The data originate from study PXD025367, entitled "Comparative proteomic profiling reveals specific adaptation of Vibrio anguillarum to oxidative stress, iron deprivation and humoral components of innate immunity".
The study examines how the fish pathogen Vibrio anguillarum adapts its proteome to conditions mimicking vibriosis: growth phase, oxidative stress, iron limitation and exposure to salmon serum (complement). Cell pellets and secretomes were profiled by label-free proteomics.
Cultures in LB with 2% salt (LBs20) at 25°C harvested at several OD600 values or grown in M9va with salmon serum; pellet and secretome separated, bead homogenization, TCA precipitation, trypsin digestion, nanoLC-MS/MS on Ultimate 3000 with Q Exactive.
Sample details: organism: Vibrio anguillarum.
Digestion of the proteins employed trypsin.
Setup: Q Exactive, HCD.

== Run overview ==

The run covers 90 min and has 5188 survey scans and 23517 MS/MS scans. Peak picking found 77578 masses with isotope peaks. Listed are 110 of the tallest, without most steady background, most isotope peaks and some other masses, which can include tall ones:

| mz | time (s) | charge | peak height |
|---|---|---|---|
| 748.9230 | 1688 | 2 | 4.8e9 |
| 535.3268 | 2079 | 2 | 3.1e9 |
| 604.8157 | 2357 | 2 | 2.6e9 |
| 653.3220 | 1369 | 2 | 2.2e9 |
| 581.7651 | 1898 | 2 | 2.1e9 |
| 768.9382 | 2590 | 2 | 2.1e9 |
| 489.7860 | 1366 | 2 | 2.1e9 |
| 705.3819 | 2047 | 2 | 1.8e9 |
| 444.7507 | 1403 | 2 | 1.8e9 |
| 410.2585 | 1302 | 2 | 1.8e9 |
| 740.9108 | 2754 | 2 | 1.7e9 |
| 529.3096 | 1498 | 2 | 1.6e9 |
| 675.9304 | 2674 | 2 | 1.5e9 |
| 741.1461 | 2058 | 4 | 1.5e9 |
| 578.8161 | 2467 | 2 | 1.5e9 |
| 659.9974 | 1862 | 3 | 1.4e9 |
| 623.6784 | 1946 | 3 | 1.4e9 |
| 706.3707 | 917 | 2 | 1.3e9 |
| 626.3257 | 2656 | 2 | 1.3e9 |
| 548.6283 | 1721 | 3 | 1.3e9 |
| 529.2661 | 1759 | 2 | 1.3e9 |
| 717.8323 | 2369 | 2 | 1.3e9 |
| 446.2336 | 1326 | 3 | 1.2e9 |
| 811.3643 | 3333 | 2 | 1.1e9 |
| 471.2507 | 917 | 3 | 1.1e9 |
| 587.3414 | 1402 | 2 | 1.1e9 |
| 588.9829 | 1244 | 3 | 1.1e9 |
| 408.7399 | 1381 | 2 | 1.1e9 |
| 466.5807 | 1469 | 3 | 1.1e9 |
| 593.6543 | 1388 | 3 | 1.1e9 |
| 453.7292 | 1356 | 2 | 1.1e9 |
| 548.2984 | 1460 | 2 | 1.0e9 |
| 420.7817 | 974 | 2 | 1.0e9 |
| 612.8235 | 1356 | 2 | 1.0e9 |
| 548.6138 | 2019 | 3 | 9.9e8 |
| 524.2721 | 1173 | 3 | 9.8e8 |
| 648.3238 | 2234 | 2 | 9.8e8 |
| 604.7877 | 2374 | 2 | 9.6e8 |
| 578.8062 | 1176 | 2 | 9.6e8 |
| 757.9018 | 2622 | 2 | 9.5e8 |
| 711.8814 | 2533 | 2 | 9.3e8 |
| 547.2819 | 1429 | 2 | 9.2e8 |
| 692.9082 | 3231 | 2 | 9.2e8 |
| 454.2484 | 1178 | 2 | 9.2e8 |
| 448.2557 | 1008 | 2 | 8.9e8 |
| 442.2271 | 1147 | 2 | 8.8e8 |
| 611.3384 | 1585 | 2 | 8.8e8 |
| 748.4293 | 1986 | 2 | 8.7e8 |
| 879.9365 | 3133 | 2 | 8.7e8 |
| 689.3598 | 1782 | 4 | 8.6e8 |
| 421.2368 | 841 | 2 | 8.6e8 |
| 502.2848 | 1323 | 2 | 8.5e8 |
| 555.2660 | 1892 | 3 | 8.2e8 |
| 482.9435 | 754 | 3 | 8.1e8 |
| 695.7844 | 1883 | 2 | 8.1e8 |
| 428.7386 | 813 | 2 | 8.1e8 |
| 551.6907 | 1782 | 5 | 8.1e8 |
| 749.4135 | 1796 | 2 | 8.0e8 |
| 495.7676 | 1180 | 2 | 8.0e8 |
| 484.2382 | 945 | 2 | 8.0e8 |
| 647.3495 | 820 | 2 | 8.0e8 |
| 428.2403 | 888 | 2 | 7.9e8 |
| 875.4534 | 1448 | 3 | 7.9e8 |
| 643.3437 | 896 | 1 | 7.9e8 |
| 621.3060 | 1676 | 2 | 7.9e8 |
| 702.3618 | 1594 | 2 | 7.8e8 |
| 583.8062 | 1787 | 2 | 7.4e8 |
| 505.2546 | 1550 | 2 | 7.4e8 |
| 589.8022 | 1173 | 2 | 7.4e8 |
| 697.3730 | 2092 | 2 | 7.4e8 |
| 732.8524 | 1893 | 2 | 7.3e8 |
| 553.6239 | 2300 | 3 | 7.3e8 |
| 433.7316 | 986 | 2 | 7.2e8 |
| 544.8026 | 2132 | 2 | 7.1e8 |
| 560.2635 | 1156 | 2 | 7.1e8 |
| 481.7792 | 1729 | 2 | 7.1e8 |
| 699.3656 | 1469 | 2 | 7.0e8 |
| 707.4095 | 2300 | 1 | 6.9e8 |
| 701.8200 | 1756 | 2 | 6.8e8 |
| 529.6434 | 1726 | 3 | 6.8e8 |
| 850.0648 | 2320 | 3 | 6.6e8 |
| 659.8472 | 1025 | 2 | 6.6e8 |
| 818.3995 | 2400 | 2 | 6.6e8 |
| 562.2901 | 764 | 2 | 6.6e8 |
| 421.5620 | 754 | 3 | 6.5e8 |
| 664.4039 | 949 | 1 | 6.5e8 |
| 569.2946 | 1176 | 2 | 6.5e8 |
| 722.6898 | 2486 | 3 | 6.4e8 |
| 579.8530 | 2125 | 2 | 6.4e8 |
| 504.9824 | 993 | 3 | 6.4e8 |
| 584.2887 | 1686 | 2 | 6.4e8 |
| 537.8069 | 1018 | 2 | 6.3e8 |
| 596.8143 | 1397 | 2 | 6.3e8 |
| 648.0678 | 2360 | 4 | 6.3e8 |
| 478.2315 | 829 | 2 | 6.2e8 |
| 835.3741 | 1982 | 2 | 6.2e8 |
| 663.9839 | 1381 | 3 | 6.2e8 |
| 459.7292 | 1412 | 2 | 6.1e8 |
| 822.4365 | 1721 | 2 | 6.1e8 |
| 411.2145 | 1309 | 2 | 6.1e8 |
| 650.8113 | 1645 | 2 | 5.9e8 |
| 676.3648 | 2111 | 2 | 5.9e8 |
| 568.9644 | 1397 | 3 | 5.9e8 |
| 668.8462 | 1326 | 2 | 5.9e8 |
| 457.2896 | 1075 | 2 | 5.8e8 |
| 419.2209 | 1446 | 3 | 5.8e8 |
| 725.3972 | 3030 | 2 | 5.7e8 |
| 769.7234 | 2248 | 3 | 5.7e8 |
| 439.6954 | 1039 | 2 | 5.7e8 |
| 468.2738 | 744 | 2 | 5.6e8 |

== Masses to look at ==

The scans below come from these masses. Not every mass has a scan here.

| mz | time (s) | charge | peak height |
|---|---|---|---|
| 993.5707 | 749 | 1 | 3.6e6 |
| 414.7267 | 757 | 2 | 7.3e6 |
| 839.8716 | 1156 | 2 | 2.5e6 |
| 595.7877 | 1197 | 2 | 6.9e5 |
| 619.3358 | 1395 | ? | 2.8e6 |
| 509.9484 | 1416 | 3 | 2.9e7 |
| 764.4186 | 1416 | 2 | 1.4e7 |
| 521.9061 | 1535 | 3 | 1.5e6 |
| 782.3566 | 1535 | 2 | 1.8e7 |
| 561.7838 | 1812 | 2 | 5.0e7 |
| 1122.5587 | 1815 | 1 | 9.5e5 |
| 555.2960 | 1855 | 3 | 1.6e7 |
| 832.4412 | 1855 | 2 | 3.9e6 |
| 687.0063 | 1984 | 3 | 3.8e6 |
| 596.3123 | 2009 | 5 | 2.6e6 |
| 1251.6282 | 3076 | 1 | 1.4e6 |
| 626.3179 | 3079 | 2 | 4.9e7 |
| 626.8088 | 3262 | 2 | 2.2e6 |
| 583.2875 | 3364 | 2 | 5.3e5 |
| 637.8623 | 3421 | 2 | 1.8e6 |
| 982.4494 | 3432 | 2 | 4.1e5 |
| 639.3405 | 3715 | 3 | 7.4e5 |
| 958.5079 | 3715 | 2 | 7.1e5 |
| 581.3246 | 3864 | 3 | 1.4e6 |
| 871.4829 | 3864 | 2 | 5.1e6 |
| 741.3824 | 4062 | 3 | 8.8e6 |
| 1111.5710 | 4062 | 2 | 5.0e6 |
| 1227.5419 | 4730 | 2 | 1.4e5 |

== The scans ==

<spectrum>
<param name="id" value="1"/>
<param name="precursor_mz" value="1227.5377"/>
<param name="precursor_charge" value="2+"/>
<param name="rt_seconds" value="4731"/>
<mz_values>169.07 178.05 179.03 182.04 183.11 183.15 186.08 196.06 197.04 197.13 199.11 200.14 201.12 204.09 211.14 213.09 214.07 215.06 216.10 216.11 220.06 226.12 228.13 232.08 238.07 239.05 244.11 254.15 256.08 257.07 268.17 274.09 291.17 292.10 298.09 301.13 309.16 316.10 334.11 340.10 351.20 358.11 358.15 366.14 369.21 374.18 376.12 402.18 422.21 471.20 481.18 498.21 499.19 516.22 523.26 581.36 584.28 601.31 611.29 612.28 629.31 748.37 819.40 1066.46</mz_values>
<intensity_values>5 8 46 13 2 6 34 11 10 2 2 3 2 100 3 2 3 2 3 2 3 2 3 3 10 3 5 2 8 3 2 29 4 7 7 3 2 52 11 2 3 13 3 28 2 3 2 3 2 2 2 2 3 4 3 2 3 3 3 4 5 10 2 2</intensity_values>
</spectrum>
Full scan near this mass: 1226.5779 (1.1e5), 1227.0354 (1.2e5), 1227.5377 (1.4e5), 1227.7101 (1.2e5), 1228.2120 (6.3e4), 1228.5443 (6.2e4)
Ions assigned: no assignments
Candidate: unidentified

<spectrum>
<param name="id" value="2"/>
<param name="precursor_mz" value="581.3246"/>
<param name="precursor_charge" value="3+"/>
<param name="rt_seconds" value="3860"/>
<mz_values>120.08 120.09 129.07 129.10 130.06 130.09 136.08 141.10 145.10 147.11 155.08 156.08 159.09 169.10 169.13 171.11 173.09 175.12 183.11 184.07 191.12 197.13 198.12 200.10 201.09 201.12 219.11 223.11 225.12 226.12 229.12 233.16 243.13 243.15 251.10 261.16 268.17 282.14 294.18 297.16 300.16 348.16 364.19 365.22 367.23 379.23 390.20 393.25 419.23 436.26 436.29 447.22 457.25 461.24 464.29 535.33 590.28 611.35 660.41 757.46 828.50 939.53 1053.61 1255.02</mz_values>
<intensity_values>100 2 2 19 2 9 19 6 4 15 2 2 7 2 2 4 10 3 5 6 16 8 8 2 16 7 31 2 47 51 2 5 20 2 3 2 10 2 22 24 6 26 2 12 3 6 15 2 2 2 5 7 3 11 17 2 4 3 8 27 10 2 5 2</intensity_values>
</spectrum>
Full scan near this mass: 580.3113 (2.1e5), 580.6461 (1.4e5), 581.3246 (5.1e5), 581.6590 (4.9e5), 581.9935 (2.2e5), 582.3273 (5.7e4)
Ions assigned:
| m/z | ion |
|---|---|
| 120.08 | Imm-F |
| 226.12 | internal PQ |
| 225.12 | b2-H2O |
| 219.11 | internal FA |
| 757.46 | y7 |
| 348.16 | internal FAE |
| 297.16 | internal PQA |
| 294.18 | y2 |
| 243.13 | b2 |
| 129.10 | y1-H2O |
| 464.29 | y4 |
| 191.12 | internal FA-CO |
| 201.09 | internal AE |
| 147.11 | y1 |
| 390.20 | b3 |
| 365.22 | internal APPV |
| 461.24 | b4 |
| 828.50 | y8 |
| 268.17 | internal PVA |
| 173.09 | internal AE-CO |
| 130.09 | y1-NH3 |
| 197.13 | y3++ |
| 198.12 | internal PQ-CO |
| 660.41 | y6 |
| 447.22 | internal FAEV |
| 201.12 | internal EV-CO |
| 141.10 | internal AP-CO |
| 379.23 | y7++ |
| 300.16 | internal AEV |
| 1053.61 | y10 |
| 233.16 | internal IF-CO |
| 590.28 | b5 |
| 171.11 | internal VA |
| 367.23 | internal PVAV |
| 611.35 | internal PPVAVF |
| 229.12 | internal EV |
| 200.10 | internal QA |
| 261.16 | internal IF |
| 939.53 | y9-NH3 |
| 169.10 | internal AP |
| 282.14 | internal AEV-H2O |
| 393.25 | y3 |
Candidate: [Acetyl]-SIFAEVPQAPPVAVFK [near certain, 99%]

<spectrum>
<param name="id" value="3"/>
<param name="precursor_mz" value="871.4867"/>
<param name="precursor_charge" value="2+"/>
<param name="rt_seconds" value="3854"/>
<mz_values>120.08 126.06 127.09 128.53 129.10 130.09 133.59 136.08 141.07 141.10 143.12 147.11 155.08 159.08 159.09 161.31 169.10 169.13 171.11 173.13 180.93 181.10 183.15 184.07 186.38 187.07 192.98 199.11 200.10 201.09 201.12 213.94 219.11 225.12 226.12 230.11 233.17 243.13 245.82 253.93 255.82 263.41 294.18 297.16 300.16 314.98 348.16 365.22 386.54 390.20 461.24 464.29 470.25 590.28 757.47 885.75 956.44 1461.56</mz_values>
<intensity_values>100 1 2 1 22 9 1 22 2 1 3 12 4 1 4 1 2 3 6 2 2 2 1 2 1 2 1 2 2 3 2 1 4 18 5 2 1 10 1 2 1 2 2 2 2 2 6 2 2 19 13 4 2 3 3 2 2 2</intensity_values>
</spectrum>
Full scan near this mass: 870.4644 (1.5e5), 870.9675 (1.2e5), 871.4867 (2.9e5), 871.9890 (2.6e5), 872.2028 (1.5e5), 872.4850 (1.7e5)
Same neutral mass as scan 2, at another charge and at about the same time. Shared peaks include that scan's b2, b3, b4, b5, y1, y2, y4 and y7.
Ions assigned:
| m/z | ion |
|---|---|
| 120.08 | Imm-F |
| 129.10 | y1-H2O |
| 390.20 | b3 |
| 225.12 | b2-H2O |
| 461.24 | b4 |
| 147.11 | y1 |
| 243.13 | b2 |
| 130.09 | y1-NH3 |
| 348.16 | internal FAE |
| 171.11 | internal VA |
| 226.12 | internal PQ |
| 219.11 | internal FA |
| 464.29 | y4 |
| 143.12 | internal VA-CO |
| 590.28 | b5 |
| 201.09 | internal AE |
| 757.47 | y7 |
| 365.22 | internal APPV |
| 297.16 | internal PQA |
| 294.18 | y2 |
| 300.16 | internal AEV |
| 200.10 | internal QA |
| 169.10 | internal AP |
| 141.10 | internal AP-CO |
Candidate: [Acetyl]-SIFAEVPQAPPVAVFK [very likely, 90%]

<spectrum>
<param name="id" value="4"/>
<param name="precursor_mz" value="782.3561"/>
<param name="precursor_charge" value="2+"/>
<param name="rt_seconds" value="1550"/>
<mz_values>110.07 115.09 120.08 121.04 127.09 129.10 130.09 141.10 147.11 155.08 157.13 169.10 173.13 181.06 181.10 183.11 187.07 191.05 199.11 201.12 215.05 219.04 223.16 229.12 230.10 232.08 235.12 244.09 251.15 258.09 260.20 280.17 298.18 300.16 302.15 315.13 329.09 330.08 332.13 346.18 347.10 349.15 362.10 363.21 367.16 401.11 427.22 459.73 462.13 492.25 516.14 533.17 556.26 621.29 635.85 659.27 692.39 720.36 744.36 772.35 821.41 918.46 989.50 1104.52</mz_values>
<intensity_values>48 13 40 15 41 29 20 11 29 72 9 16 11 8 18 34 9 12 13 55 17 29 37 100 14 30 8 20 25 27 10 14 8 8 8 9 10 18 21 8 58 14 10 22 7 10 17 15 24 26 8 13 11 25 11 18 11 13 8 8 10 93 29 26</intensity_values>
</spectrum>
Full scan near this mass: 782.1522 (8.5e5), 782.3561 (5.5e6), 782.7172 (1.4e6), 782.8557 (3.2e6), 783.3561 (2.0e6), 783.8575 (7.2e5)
Ions assigned:
| m/z | ion |
|---|---|
| 229.12 | b2 |
| 918.46 | y8 |
| 347.10 | internal DCQ |
| 201.12 | a2 |
| 129.10 | y1-H2O |
| 989.50 | y9 |
| 147.11 | y1 |
| 492.25 | y4 |
| 1104.52 | y10 |
| 621.29 | y5 |
| 462.13 | internal DCQD |
| 363.21 | y3 |
| 332.13 | b3 |
| 130.09 | y1-NH3 |
| 659.27 | internal PTVEEC |
| 427.22 | internal PTVE |
| 459.73 | y8++ |
| 280.17 | internal PTV-H2O |
| 720.36 | y6 |
| 556.26 | internal PTVEE |
| 821.41 | y7 |
| 260.20 | y2 |
| 362.10 | internal EEC |
| 315.13 | internal QDA |
| 298.18 | internal PTV |
| 346.18 | y3-NH3 |
Candidate: IDCQDAPTVEECIK [near certain, 99%]

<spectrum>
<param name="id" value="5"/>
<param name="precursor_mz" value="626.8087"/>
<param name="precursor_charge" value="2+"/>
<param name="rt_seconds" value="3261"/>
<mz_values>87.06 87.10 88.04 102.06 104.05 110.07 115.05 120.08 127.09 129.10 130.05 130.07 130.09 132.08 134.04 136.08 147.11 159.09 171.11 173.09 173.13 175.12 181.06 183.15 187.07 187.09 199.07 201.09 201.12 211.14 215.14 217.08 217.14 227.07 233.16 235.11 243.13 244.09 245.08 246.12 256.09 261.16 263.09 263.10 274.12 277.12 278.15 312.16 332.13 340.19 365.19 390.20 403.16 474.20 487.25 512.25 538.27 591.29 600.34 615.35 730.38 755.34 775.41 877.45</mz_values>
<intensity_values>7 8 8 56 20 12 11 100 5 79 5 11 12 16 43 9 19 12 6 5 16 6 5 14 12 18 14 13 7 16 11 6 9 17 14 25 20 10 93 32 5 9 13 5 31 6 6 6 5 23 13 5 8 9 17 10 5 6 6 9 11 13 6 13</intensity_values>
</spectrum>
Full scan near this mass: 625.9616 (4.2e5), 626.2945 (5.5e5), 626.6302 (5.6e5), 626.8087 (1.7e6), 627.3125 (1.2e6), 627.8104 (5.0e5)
Ions assigned:
| m/z | ion |
|---|---|
| 120.08 | Imm-F |
| 245.08 | y2-H2O |
| 102.06 | Imm-E |
| 134.04 | y1 |
| 235.11 | a2 |
| 340.19 | internal PLE |
| 487.25 | b8-NH3++ |
| 263.09 | y2 |
| 877.45 | b7 |
| 730.38 | b6 |
| 88.04 | a1 |
| 600.34 | internal PLEFL |
| 263.10 | b2 |
| 390.20 | internal LEF |
Candidate: DFKPLEFLEN[Deamidated] [near certain, 99%]

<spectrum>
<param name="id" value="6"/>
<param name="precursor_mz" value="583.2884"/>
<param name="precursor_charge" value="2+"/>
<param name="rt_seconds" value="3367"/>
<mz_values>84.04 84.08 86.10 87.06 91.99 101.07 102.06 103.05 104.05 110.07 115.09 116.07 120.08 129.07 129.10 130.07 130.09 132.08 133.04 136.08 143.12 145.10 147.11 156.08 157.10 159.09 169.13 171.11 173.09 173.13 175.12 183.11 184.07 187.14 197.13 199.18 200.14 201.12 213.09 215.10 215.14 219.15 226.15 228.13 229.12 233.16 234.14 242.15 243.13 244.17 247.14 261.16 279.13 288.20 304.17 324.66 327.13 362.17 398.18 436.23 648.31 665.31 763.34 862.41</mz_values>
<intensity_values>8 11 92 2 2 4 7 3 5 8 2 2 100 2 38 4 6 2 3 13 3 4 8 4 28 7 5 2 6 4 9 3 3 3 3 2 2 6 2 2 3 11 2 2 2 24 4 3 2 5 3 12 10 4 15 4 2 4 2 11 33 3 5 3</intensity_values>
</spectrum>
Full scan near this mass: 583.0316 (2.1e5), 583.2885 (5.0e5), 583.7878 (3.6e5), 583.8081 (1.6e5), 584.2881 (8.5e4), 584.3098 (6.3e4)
Ions assigned:
| m/z | ion |
|---|---|
| 120.08 | Imm-F |
| 86.10 | Imm-L/I |
| 129.10 | a1 |
| 648.31 | y5 |
| 157.10 | b1 |
| 304.17 | b2 |
| 219.15 | internal FV-CO |
| 436.23 | y3 |
| 175.12 | y1 |
| 763.34 | y6 |
| 324.66 | y5++ |
| 362.17 | internal FVD |
| 247.14 | internal FV |
| 862.41 | y7 |
| 213.09 | internal DP |
| 327.13 | internal PDN |
| 215.10 | internal VD |
| 87.06 | Imm-N |
Candidate: [Carbamyl]-LFVDPDNFR [very likely, 90%]

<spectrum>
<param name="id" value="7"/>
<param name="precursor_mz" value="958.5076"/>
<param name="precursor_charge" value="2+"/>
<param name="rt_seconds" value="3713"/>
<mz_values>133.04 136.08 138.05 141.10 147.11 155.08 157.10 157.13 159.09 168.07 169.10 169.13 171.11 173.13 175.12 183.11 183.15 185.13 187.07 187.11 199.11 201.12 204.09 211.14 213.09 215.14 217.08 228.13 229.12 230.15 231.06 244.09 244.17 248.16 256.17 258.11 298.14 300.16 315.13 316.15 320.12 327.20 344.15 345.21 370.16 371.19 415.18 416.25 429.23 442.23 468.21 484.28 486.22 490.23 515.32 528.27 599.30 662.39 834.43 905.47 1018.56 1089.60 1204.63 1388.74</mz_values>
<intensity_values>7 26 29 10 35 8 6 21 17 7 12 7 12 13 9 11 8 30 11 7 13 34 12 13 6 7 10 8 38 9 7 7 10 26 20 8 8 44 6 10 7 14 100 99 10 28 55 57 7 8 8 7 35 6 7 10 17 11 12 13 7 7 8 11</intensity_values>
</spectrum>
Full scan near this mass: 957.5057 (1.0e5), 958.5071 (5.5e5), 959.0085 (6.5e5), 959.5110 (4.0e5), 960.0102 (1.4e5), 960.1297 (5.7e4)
Ions assigned:
| m/z | ion |
|---|---|
| 344.15 | b3 |
| 345.21 | y3 |
| 416.25 | y4 |
| 415.18 | internal DDLA |
| 300.16 | internal DLA |
| 229.12 | b2 |
| 147.11 | y1 |
| 201.12 | a2 |
| 185.13 | internal LA |
| 371.19 | internal DLAA |
| 248.16 | y2 |
| 157.13 | internal LA-CO |
| 256.17 | internal LAA |
| 599.30 | b6 |
| 327.20 | y3-H2O |
| 905.47 | y9 |
| 199.11 | internal PT |
| 834.43 | y8 |
| 171.11 | internal VA |
| 169.10 | internal AP |
| 662.39 | y6 |
| 1388.74 | y14 |
| 187.07 | internal DA |
| 528.27 | b5 |
| 141.10 | internal AP-CO |
| 316.15 | a3 |
| 230.15 | y2-H2O |
| 1204.63 | y12 |
| 231.06 | internal DD |
| 1018.56 | y10 |
| 244.09 | internal AGD |
| 1089.60 | y11 |
| 320.12 | internal GDF |
| 515.32 | y5 |
Candidate: IDDLAALDALAGDFVAPTK [near certain, 98%]

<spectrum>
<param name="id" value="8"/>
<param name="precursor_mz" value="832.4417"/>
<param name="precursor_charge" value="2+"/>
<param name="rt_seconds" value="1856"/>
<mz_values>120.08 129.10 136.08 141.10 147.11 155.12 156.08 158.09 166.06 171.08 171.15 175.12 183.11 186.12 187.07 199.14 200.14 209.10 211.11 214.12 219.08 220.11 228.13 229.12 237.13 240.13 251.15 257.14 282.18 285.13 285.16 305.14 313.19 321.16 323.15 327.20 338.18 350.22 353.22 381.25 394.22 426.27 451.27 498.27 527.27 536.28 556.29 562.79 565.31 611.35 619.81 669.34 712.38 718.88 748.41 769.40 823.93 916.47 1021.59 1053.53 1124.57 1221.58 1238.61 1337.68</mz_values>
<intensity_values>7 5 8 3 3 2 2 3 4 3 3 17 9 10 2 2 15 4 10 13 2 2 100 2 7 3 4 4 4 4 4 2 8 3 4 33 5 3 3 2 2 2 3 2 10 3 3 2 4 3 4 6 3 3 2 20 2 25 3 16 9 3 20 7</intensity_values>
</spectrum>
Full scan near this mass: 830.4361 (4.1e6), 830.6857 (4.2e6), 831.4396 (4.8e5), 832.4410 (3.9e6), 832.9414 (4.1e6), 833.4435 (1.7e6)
Ions assigned:
| m/z | ion |
|---|---|
| 228.13 | b2 |
| 327.20 | b3 |
| 916.47 | y7 |
| 769.40 | y6 |
| 1238.61 | y10 |
| 175.12 | y1 |
| 1053.53 | y8 |
| 200.14 | a2 |
| 214.12 | internal NV |
| 186.12 | internal NV-CO |
| 527.27 | y8++ |
| 211.11 | b2-NH3 |
| 1124.57 | y9 |
| 136.08 | Imm-Y |
| 313.19 | internal NVV |
| 1337.68 | y11 |
| 120.08 | Imm-F |
| 669.34 | y11++ |
| 338.18 | y2 |
| 285.13 | internal HF |
| 285.16 | internal VNA |
| 323.15 | internal NAH |
| 209.10 | internal AH |
| 619.81 | y10++ |
| 565.31 | y4 |
| 257.14 | internal HF-CO |
| 1221.58 | y10-NH3 |
| 158.09 | y1-NH3 |
| 171.15 | internal VV-CO |
| 321.16 | y2-NH3 |
| 712.38 | y5 |
| 718.88 | y12++ |
| 451.27 | y3 |
| 611.35 | b6 |
| 562.79 | y9++ |
| 199.14 | internal VV |
| 426.27 | b4 |
| 748.41 | b7 |
| 823.93 | precursor-NH3++ |
Candidate: INVVNAHFGFNLYR [near certain, 99%]

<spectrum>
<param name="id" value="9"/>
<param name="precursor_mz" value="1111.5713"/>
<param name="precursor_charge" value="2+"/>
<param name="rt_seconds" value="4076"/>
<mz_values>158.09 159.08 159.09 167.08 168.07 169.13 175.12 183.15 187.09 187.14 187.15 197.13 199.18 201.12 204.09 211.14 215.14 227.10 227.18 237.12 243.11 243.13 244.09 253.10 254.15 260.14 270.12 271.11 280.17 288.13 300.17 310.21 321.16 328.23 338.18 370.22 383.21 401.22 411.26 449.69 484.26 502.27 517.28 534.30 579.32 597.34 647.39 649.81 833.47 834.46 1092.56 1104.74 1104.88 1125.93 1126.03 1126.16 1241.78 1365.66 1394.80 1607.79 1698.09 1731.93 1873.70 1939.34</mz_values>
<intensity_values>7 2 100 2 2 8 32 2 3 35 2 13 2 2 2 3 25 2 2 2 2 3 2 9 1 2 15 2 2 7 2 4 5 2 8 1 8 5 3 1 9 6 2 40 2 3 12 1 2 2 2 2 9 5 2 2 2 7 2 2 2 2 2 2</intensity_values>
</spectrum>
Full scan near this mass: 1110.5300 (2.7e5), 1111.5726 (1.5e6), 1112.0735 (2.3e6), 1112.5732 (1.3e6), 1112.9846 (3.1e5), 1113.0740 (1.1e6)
Ions assigned:
| m/z | ion |
|---|---|
| 159.09 | Imm-W |
| 534.30 | y4 |
| 187.14 | a2 |
| 175.12 | y1 |
| 215.14 | b2 |
| 270.12 | internal WT-H2O |
| 197.13 | b2-H2O |
| 647.39 | y5 |
| 484.26 | b4-H2O |
| 338.18 | y2 |
| 383.21 | b3-H2O |
| 288.13 | internal WT |
| 1365.66 | y11 |
| 158.09 | y1-NH3 |
| 502.27 | b4 |
| 401.22 | b3 |
| 321.16 | y2-NH3 |
| 310.21 | internal LPV |
| 211.14 | internal LP |
| 243.13 | internal LE |
| 597.34 | b5-H2O |
| 199.18 | internal IL-CO |
| 183.15 | internal LP-CO |
| 328.23 | internal TIL |
| 300.17 | internal LW |
| 1607.79 | y13 |
| 833.47 | y6 |
| 159.08 | internal GT |
| 244.09 | internal DQ |
| 227.18 | internal IL |
| 260.14 | internal WT-CO |
| 517.28 | y4-NH3 |
| 1092.56 | y8 |
Candidate: TLWTILEGTDQMWLPVYR [near certain, 99%]

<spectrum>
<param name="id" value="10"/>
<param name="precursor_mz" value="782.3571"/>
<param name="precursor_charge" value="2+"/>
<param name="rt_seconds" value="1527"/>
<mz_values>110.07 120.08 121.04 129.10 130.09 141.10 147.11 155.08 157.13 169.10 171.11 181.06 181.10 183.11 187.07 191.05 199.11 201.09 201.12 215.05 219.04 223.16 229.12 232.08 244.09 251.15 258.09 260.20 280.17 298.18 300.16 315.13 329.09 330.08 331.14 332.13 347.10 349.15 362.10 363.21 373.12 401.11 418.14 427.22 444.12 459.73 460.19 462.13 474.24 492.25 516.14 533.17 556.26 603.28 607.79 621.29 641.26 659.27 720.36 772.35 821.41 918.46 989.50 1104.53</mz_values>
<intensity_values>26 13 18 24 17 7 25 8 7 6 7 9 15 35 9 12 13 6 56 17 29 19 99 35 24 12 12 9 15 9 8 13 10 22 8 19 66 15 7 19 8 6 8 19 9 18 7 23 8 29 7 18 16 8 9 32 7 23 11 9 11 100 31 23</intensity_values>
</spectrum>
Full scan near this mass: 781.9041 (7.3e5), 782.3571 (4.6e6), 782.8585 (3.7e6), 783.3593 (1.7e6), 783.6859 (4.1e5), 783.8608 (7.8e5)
The same precursor as scan 4 and at about the same time. The peaks in common include that scan's y4, y5, y6, y7, y8, y8++, y9 and y10.
Ions assigned:
| m/z | ion |
|---|---|
| 918.46 | y8 |
| 229.12 | b2 |
| 347.10 | internal DCQ |
| 201.12 | a2 |
| 232.08 | internal CQ |
| 621.29 | y5 |
| 989.50 | y9 |
| 219.04 | internal DC |
| 492.25 | y4 |
| 147.11 | y1 |
| 129.10 | y1-H2O |
| 244.09 | internal QD |
| 1104.53 | y10 |
| 462.13 | internal DCQD |
| 659.27 | internal PTVEEC |
| 427.22 | internal PTVE |
| 363.21 | y3 |
| 332.13 | b3 |
| 459.73 | y8++ |
| 130.09 | y1-NH3 |
| 556.26 | internal PTVEE |
| 280.17 | internal PTV-H2O |
| 181.10 | internal PT-H2O |
| 315.13 | internal QDA |
| 199.11 | internal PT |
| 191.05 | internal DC-CO |
| 720.36 | y6 |
| 821.41 | y7 |
| 260.20 | y2 |
| 607.79 | y11-H2O++ |
| 298.18 | internal PTV |
| 187.07 | internal DA |
| 474.24 | y4-H2O |
| 418.14 | internal CQDA |
| 603.28 | y5-H2O |
| 171.11 | internal PT-CO |
| 362.10 | internal EEC |
| 460.19 | b4 |
| 141.10 | internal AP-CO |
| 169.10 | internal AP |
Candidate: IDCQDAPTVEECIK [near certain, 99%]

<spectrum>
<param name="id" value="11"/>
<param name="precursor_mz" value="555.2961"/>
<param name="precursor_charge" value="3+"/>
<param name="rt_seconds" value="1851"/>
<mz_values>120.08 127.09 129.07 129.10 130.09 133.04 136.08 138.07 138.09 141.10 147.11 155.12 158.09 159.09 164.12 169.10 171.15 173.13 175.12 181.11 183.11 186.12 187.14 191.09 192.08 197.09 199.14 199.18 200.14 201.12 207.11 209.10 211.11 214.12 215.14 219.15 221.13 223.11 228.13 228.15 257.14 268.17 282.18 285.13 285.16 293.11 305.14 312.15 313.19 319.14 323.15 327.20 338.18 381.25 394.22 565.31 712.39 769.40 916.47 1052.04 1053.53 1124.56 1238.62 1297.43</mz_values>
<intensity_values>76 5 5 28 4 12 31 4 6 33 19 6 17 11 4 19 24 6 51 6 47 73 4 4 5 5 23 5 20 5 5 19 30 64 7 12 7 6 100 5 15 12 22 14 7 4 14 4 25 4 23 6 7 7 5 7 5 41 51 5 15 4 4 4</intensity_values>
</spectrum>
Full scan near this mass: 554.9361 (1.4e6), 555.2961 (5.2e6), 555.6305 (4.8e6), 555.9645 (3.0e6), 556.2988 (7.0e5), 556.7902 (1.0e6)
Same neutral mass as scan 8, in a different charge state and at about the same time. The peaks in common include that scan's b3, y1, y2, y4, y6, y7, y8 and y9.
Ions assigned:
| m/z | ion |
|---|---|
| 228.13 | b2 |
| 120.08 | Imm-F |
| 186.12 | internal NV-CO |
| 214.12 | internal NV |
| 175.12 | y1 |
| 916.47 | y7 |
| 769.40 | y6 |
| 136.08 | Imm-Y |
| 211.11 | b2-NH3 |
| 313.19 | internal NVV |
| 171.15 | internal VV-CO |
| 323.15 | internal NAH |
| 199.14 | internal VV |
| 200.14 | a2 |
| 209.10 | internal AH |
| 158.09 | y1-NH3 |
| 257.14 | internal HF-CO |
| 1053.53 | y8 |
| 285.13 | internal HF |
| 565.31 | y4 |
| 285.16 | internal VNA |
| 338.18 | y2 |
| 181.11 | internal AH-CO |
| 327.20 | b3 |
| 1124.56 | y9 |
| 319.14 | internal GFN |
Candidate: INVVNAHFGFNLYR [near certain, 99%]

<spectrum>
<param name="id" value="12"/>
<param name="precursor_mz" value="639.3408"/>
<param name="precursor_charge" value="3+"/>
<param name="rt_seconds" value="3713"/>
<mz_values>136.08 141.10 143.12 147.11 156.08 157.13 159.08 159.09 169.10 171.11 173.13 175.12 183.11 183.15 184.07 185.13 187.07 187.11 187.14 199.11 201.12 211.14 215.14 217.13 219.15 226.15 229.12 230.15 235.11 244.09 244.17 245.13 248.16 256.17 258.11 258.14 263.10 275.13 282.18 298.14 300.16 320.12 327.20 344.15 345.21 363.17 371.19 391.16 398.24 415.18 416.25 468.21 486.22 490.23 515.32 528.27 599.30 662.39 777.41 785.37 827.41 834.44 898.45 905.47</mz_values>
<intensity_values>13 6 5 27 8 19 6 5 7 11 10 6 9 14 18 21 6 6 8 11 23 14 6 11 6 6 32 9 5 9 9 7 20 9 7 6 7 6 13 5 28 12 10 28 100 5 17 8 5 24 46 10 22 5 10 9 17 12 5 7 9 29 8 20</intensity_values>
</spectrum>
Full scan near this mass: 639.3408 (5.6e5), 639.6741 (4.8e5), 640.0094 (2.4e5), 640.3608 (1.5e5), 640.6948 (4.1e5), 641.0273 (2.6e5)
Same neutral mass as scan 7, at another charge and at about the same time. The peaks in common include that scan's y1, y2, y3, y4, y5, y6, y8 and y9.
Ions assigned:
| m/z | ion |
|---|---|
| 345.21 | y3 |
| 416.25 | y4 |
| 229.12 | b2 |
| 834.44 | y8 |
| 344.15 | b3 |
| 300.16 | internal DLA |
| 147.11 | y1 |
| 415.18 | internal DDLA |
| 201.12 | a2 |
| 185.13 | internal LA |
| 248.16 | y2 |
| 905.47 | y9 |
| 157.13 | internal LA-CO |
| 371.19 | internal DLAA |
| 599.30 | b6 |
| 320.12 | internal GDF |
| 662.39 | y6 |
| 171.11 | internal VA |
| 199.11 | internal PT |
| 515.32 | y5 |
| 327.20 | y3-H2O |
| 256.17 | internal LAA |
| 528.27 | b5 |
| 244.09 | internal AGD |
| 827.41 | b8 |
| 230.15 | y2-H2O |
| 898.45 | b9 |
| 391.16 | internal AGDF |
| 263.10 | internal DF |
| 169.10 | internal AP |
| 159.08 | internal DA-CO |
| 141.10 | internal AP-CO |
| 187.07 | internal DA |
| 143.12 | internal VA-CO |
| 777.41 | y7 |
| 235.11 | internal DF-CO |
| 398.24 | y4-H2O |
Candidate: IDDLAALDALAGDFVAPTK [near certain, 99%]

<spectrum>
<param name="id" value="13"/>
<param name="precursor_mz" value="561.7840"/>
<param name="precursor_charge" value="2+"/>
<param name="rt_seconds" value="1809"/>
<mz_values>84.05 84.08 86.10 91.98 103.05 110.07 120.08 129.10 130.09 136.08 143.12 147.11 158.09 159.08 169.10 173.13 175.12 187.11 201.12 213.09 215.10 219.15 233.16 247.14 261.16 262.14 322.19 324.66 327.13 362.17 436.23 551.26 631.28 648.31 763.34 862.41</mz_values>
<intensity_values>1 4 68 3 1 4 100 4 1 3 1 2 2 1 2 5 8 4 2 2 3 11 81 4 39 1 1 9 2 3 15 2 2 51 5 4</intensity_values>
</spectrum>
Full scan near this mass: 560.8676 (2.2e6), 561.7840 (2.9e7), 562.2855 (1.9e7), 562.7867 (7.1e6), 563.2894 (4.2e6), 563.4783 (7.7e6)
Compared with scan 6, this peptide measures about 43.01 Da lighter. The peaks in common include scan 6's y1, y3, y5, y5++, y6 and y7. Moved by the same mass: scan 6's b2 to 261.16.
Ions assigned:
| m/z | ion |
|---|---|
| 120.08 | Imm-F |
| 233.16 | a2 |
| 86.10 | Imm-L/I |
| 648.31 | y5 |
| 261.16 | b2 |
| 436.23 | y3 |
| 219.15 | internal FV-CO |
| 324.66 | y5++ |
| 175.12 | y1 |
| 763.34 | y6 |
| 862.41 | y7 |
| 187.11 | internal VD-CO |
| 247.14 | internal FV |
| 215.10 | internal VD |
| 362.17 | internal FVD |
| 327.13 | internal PDN |
| 631.28 | y5-NH3 |
| 551.26 | y4 |
| 213.09 | internal DP |
| 158.09 | y1-NH3 |
| 322.19 | y2 |
Candidate: LFVDPDNFR [near certain, 99%]

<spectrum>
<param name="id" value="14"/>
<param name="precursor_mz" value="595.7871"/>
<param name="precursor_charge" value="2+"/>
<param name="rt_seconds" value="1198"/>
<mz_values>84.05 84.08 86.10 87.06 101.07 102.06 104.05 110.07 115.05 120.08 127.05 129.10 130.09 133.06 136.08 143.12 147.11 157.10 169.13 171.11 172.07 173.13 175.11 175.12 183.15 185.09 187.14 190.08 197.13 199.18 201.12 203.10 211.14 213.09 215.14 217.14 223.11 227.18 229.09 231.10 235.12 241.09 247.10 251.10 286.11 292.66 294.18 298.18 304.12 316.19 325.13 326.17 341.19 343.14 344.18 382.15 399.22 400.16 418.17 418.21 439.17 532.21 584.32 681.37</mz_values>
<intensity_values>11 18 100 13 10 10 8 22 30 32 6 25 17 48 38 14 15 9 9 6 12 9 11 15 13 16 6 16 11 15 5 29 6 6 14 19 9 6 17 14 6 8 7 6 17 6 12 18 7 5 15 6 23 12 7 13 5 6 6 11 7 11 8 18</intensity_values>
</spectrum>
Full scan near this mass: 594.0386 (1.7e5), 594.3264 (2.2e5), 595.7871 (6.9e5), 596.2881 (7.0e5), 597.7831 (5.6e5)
Ions assigned:
| m/z | ion |
|---|---|
| 86.10 | Imm-L/I |
| 133.06 | y2 |
| 115.05 | y2-H2O |
| 203.10 | b2 |
| 298.18 | b3-H2O |
| 229.09 | y4-H2O |
| 185.09 | b2-H2O |
| 190.08 | y3 |
| 172.07 | y3-H2O |
| 84.05 | Imm-E-H2O |
| 175.11 | a2 |
| 532.21 | y9 |
| 102.06 | Imm-E |
| 304.12 | y5 |
| 247.10 | y4 |
| 344.18 | internal ITE |
| 418.17 | y7 |
| 326.17 | internal ITE-H2O |
| 316.19 | b3 |
| 399.22 | b4-H2O |
Candidate: TTITELGGGGGGGGG [near certain, 99%]

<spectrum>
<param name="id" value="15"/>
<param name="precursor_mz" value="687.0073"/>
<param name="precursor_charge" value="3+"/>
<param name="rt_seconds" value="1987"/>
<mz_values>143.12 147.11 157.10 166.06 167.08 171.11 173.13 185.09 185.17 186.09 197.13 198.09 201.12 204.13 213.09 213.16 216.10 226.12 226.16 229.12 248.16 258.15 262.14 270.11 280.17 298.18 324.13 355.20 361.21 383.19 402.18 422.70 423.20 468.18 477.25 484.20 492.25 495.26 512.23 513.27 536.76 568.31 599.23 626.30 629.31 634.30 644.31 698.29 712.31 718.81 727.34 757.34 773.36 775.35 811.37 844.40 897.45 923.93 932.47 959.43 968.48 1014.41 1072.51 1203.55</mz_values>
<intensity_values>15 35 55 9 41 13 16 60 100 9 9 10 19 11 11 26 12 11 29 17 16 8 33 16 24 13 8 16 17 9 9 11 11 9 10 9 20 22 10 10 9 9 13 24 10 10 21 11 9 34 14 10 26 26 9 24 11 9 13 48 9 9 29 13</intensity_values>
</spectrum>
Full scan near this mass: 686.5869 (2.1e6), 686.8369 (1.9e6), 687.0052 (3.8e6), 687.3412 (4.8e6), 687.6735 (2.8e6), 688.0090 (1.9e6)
Ions assigned:
| m/z | ion |
|---|---|
| 185.17 | a2 |
| 959.43 | y9 |
| 147.11 | y1 |
| 262.14 | y2 |
| 1072.51 | y10 |
| 213.16 | b2 |
| 773.36 | y7 |
| 775.35 | y15++ |
| 280.17 | internal PSL-H2O |
| 844.40 | y8 |
| 492.25 | y4 |
| 361.21 | y3 |
| 355.20 | internal PSLG |
| 1203.55 | y11 |
| 298.18 | internal PSL |
| 216.10 | internal GGT |
| 423.20 | y8++ iso1 |
| 422.70 | y8++ |
| 198.09 | internal GGT-H2O |
| 513.27 | internal PSLGGT |
| 629.31 | y5 |
| 923.93 | y18++ |
| 536.76 | y10++ |
| 258.15 | internal SLG |
Candidate: LVPSLGGTMMLDASGHMVDK [near certain, 99%]

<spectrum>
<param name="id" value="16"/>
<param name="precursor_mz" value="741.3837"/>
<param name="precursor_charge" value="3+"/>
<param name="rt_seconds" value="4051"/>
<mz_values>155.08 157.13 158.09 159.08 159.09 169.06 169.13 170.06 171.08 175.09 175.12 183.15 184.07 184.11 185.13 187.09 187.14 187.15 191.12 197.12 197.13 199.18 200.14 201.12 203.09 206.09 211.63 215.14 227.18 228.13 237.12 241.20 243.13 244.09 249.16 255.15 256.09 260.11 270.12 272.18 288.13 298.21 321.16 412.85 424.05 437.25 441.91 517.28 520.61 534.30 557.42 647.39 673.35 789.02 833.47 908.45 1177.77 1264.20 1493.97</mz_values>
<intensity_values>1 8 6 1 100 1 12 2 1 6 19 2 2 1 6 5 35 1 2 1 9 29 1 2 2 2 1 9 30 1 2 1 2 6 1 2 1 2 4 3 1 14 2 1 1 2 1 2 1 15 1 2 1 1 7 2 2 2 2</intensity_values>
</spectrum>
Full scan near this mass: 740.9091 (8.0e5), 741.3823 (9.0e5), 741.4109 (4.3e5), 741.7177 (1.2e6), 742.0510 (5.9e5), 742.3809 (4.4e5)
The same neutral mass as scan 9, in a different charge state and at about the same time. The peaks in common include scan 9's b2, y1, y4, y5 and y6.
Ions assigned:
| m/z | ion |
|---|---|
| 159.09 | Imm-W |
| 187.14 | a2 |
| 227.18 | internal IL |
| 199.18 | internal IL-CO |
| 175.12 | y1 |
| 534.30 | y4 |
| 215.14 | b2 |
| 197.13 | b2-H2O |
| 833.47 | y6 |
| 244.09 | internal DQ |
| 158.09 | y1-NH3 |
| 270.12 | internal WT-H2O |
| 321.16 | y2-NH3 |
| 517.28 | y4-NH3 |
| 260.11 | internal QM |
| 243.13 | internal LE |
| 647.39 | y5 |
| 437.25 | y3 |
| 288.13 | internal WT |
| 159.08 | internal GT |
Candidate: TLWTILEGTDQMWLPVYR [very likely, 90%]

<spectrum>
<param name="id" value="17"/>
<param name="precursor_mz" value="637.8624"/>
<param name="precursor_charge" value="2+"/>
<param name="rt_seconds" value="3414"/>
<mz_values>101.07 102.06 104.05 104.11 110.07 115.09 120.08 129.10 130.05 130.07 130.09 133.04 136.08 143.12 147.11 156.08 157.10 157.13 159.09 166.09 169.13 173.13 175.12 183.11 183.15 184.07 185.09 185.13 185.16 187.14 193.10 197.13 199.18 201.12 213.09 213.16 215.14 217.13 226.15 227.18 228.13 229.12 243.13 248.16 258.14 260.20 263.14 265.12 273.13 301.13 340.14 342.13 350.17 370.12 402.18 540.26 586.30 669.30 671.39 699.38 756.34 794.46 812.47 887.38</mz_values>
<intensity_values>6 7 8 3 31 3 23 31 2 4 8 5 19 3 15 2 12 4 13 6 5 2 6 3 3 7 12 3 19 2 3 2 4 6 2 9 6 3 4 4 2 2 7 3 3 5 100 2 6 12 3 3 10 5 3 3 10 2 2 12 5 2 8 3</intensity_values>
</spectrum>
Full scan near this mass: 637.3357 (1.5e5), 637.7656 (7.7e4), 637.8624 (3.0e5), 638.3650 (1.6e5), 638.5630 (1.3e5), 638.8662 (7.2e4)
Ions assigned:
| m/z | ion |
|---|---|
| 263.14 | y2 |
| 110.07 | Imm-H |
| 120.08 | Imm-F |
| 136.08 | Imm-Y |
| 699.38 | b6 |
| 301.13 | b2 |
| 185.09 | internal SP |
| 157.10 | internal SP-CO |
| 586.30 | b5 |
| 350.17 | y3 |
| 812.47 | b7 |
| 215.14 | internal TL |
| 201.12 | internal LS |
| 273.13 | a2 |
| 166.09 | y1 |
| 227.18 | internal LL |
| 199.18 | internal LL-CO |
| 157.13 | internal LA-CO |
| 185.13 | internal LA |
| 402.18 | b3 |
| 183.11 | internal LS-H2O |
| 794.46 | b7-H2O |
| 265.12 | internal YT |
| 671.39 | a6 |
| 173.13 | internal LS-CO |
| 187.14 | internal TL-CO |
| 197.13 | internal TL-H2O |
Candidate: HYTLALLLSPF [near certain, 99%]

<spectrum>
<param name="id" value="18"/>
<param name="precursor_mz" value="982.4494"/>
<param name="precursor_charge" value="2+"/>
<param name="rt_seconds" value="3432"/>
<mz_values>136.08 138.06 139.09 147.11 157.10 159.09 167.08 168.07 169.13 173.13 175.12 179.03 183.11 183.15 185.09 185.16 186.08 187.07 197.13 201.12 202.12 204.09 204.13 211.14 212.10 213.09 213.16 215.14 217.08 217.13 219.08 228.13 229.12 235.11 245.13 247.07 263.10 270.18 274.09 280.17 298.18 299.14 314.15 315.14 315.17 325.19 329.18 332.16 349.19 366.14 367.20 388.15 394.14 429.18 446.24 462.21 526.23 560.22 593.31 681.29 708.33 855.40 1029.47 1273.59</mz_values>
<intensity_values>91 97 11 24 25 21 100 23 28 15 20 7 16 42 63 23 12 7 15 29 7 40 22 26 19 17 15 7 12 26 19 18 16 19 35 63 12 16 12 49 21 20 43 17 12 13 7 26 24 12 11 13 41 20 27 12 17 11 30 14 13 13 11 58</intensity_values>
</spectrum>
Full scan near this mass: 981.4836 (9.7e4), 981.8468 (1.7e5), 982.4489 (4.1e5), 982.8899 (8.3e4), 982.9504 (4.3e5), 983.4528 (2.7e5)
Ions assigned:
| m/z | ion |
|---|---|
| 247.07 | b2 |
| 1273.59 | y11 |
| 280.17 | internal PSI-H2O |
| 314.15 | internal FPS-H2O |
| 394.14 | b3 |
| 593.31 | y5 |
| 446.24 | y4 |
| 332.16 | internal FPS |
| 147.11 | y1 |
| 204.13 | y2 |
| 298.18 | internal PSI |
| 219.08 | a2 |
| 681.29 | internal PFSSFD |
| 855.40 | y7 |
| 708.33 | y6 |
| 315.17 | y3-NH3 |
| 1029.47 | y9 |
| 560.22 | b5-H2O |
Candidate: MDFPSIPFSSFDFNQGK [near certain, 99%]

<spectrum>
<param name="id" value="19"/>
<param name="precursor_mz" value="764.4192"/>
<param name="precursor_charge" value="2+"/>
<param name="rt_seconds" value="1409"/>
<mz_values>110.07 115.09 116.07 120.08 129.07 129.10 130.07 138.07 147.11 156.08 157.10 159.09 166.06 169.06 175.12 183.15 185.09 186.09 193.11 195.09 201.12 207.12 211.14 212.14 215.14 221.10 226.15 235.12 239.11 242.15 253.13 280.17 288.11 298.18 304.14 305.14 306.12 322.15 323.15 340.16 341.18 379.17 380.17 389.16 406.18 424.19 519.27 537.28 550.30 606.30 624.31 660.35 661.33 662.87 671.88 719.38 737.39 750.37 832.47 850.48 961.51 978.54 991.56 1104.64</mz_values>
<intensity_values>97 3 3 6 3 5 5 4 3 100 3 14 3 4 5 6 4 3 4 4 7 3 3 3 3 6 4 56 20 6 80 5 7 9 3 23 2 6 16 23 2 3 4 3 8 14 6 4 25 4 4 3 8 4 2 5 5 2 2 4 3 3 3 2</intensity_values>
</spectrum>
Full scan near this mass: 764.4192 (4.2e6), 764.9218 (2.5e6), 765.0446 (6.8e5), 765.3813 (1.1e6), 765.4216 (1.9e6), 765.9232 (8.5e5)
Ions assigned:
| m/z | ion |
|---|---|
| 156.08 | y1 |
| 110.07 | Imm-H |
| 253.13 | y2 |
| 235.12 | y2-H2O |
| 550.30 | y5 |
| 305.14 | b3-H2O |
| 340.16 | y3 |
| 239.11 | internal HT |
| 323.15 | b3 |
| 424.19 | b4 |
| 298.18 | internal PIS |
| 406.18 | b4-H2O |
| 661.33 | y6-NH3 |
| 201.12 | internal LS |
| 183.15 | internal PI-CO |
| 242.15 | internal IQ |
| 519.27 | b5-H2O |
| 221.10 | internal HT-H2O |
| 322.15 | y3-H2O |
| 719.38 | b7-H2O |
| 737.39 | b7 |
| 280.17 | internal PIS-H2O |
| 606.30 | b6-H2O |
| 169.06 | b2-NH3 |
| 537.28 | b5 |
| 662.87 | y12-H2O++ |
| 624.31 | b6 |
| 138.07 | y1-H2O |
| 850.48 | b8 |
| 185.09 | internal SP |
| 211.14 | internal PI |
| 978.54 | b9 |
| 215.14 | internal TL |
| 660.35 | y6-H2O |
| 991.56 | y9 |
| 157.10 | internal SP-CO |
| 961.51 | b9-NH3 |
| 186.09 | b2 |
| 832.47 | b8-H2O |
| 306.12 | b3-NH3 |
| 671.88 | y12++ |
| 1104.64 | y10 |
Candidate: GQHTLSLIQPISPH [near certain, 99%]

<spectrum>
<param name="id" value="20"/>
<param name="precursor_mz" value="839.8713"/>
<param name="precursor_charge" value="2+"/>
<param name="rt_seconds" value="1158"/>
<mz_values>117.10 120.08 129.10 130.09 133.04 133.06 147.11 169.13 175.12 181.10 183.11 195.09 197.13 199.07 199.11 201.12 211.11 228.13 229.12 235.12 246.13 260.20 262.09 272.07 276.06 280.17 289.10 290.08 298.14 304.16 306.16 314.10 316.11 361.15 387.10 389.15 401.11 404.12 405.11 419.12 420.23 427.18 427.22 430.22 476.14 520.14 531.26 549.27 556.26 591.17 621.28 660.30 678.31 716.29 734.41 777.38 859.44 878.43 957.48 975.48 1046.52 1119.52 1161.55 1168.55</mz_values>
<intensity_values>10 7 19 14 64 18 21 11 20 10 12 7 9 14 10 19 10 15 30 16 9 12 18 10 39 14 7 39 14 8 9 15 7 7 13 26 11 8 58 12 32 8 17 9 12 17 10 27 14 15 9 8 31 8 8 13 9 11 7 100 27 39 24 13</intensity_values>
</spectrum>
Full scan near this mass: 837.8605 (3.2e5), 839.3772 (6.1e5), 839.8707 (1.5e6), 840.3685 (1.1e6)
Relative to scan 10, this peptide measures about 115.03 Da heavier. Recurring here: scan 10's b2, y1 and y2.
Ions assigned:
| m/z | ion |
|---|---|
| 975.48 | y8 |
| 133.04 | Imm-C(cam) |
| 405.11 | internal DC[Carbamidomethyl]Q[Deamidated] |
| 420.23 | y3 |
| 678.31 | y5 |
| 229.12 | b2 |
| 549.27 | y4 |
| 1046.52 | y9 |
| 389.15 | b3 |
| 1161.55 | y10 |
| 147.11 | y1 |
| 201.12 | a2 |
| 129.10 | y1-H2O |
| 520.14 | internal DC[Carbamidomethyl]Q[Deamidated]D |
| 427.22 | internal PTVE |
| 130.09 | y1-NH3 |
| 556.26 | internal PTVEE |
| 777.38 | y6 |
| 419.12 | internal EEC[Carbamidomethyl] |
| 260.20 | y2 |
| 476.14 | internal C[Carbamidomethyl]Q[Deamidated]DA |
| 401.11 | internal EEC[Carbamidomethyl]-H2O |
| 878.43 | y7 |
| 531.26 | y4-H2O |
| 211.11 | b2-H2O |
| 716.29 | internal PTVEEC[Carbamidomethyl] |
| 660.30 | y5-H2O |
| 957.48 | y8-H2O |
| 316.11 | internal Q[Deamidated]DA |
| 361.15 | a3 |
Candidate: IDC[Carbamidomethyl]Q[Deamidated]DAPTVEEC[Carbamidomethyl]IK [very likely, 90%]; alternatively IDC[Carbamidomethyl]QDAPTVEEC[Carbamidomethyl]IK picked at isotope +1 [long shot, 5%]

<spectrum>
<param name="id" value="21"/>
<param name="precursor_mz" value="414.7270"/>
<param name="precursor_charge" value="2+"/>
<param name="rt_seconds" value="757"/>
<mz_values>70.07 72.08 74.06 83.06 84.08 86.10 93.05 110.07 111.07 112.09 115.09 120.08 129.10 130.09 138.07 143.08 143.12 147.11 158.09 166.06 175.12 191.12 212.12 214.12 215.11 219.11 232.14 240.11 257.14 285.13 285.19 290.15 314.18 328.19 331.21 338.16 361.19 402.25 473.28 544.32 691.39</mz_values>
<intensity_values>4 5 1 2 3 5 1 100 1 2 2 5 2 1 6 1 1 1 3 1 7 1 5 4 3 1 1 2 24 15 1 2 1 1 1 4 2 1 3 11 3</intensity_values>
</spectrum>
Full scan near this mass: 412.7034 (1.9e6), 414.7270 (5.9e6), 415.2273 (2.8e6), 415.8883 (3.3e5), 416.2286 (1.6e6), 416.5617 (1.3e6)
Ions assigned:
| m/z | ion |
|---|---|
| 110.07 | Imm-H |
| 257.14 | a2 |
| 285.13 | b2 |
| 544.32 | y6 |
| 175.12 | y1 |
| 120.08 | Imm-F |
| 72.08 | Imm-V |
| 214.12 | internal AAA |
| 338.16 | b3-H2O |
| 473.28 | y5 |
| 691.39 | y7 |
| 158.09 | y1-NH3 |
| 215.11 | y2-NH3 |
| 112.09 | Imm-R-NH3 |
| 290.15 | internal FAA |
| 115.09 | internal AA-CO |
| 361.19 | internal FAAA |
| 191.12 | internal FA-CO |
| 219.11 | internal FA |
| 232.14 | y2 |
| 314.18 | y3-NH3 |
| 402.25 | y4 |
| 143.08 | internal AA |
| 331.21 | y3 |
Candidate: HFAAAVGR [near certain, 99%]

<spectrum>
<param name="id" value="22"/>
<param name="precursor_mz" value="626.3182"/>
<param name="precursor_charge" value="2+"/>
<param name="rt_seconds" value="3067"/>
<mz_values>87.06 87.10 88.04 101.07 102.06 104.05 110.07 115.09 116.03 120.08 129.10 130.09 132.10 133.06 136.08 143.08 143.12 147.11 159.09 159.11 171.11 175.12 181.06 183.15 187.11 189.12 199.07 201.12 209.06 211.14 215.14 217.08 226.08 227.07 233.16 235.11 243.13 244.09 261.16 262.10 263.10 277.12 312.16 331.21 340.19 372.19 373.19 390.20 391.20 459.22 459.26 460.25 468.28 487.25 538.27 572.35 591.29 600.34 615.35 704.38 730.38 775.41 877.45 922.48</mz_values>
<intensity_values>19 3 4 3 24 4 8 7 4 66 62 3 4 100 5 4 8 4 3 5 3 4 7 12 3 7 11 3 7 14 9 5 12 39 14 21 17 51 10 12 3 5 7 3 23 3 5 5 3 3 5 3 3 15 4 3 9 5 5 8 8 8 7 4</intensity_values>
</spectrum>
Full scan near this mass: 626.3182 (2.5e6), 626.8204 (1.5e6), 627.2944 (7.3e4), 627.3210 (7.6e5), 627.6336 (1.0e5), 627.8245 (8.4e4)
Relative to scan 5, the neutral mass is about 0.98 Da lighter. Shared peaks include scan 5's b2, b6 and b7. Moved by the same mass: that scan's y1 to 133.06, y2 to 262.10.
Ions assigned:
| m/z | ion |
|---|---|
| 133.06 | y1 |
| 120.08 | Imm-F |
| 244.09 | y2-H2O |
| 102.06 | Imm-E |
| 340.19 | internal PLE |
| 235.11 | a2 |
| 87.06 | Imm-N |
| 487.25 | b8-NH3++ |
| 262.10 | y2 |
| 730.38 | b6 |
| 877.45 | b7 |
| 390.20 | internal LEF |
| 600.34 | internal PLEFL |
| 373.19 | b3-H2O |
| 116.03 | y1-NH3 |
| 88.04 | a1 |
| 263.10 | b2 |
| 468.28 | internal KPLE |
| 372.19 | internal LEF-H2O |
| 391.20 | b3 |
Candidate: DFKPLEFLEN [near certain, 98%]

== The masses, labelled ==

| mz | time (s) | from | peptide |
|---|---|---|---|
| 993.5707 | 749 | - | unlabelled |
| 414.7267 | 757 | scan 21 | HFAAAVGR |
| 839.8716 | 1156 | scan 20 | IDC[Carbamidomethyl]Q[Deamidated]DAPTVEEC[Carbamidomethyl]IK |
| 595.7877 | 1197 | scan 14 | TTITELGGGGGGGGG |
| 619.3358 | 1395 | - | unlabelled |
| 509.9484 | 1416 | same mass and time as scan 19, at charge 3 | GQHTLSLIQPISPH |
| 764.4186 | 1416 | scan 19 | GQHTLSLIQPISPH |
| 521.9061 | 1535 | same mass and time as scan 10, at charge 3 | IDCQDAPTVEECIK |
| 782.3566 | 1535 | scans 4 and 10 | IDCQDAPTVEECIK |
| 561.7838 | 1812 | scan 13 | LFVDPDNFR |
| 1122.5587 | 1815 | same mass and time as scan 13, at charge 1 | LFVDPDNFR |
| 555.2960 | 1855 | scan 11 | INVVNAHFGFNLYR |
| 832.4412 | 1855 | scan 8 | INVVNAHFGFNLYR |
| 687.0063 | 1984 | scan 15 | LVPSLGGTMMLDASGHMVDK |
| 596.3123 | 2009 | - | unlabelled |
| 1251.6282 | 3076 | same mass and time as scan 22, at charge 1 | DFKPLEFLEN |
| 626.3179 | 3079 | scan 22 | DFKPLEFLEN |
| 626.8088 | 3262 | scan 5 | DFKPLEFLEN[Deamidated] |
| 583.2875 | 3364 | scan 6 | [Carbamyl]-LFVDPDNFR |
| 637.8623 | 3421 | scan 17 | HYTLALLLSPF |
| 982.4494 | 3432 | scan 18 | MDFPSIPFSSFDFNQGK |
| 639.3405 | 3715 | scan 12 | IDDLAALDALAGDFVAPTK |
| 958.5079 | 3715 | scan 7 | IDDLAALDALAGDFVAPTK |
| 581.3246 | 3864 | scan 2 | [Acetyl]-SIFAEVPQAPPVAVFK |
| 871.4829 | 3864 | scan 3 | [Acetyl]-SIFAEVPQAPPVAVFK |
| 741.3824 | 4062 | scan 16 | TLWTILEGTDQMWLPVYR |
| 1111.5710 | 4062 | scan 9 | TLWTILEGTDQMWLPVYR |
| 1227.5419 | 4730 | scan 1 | unlabelled |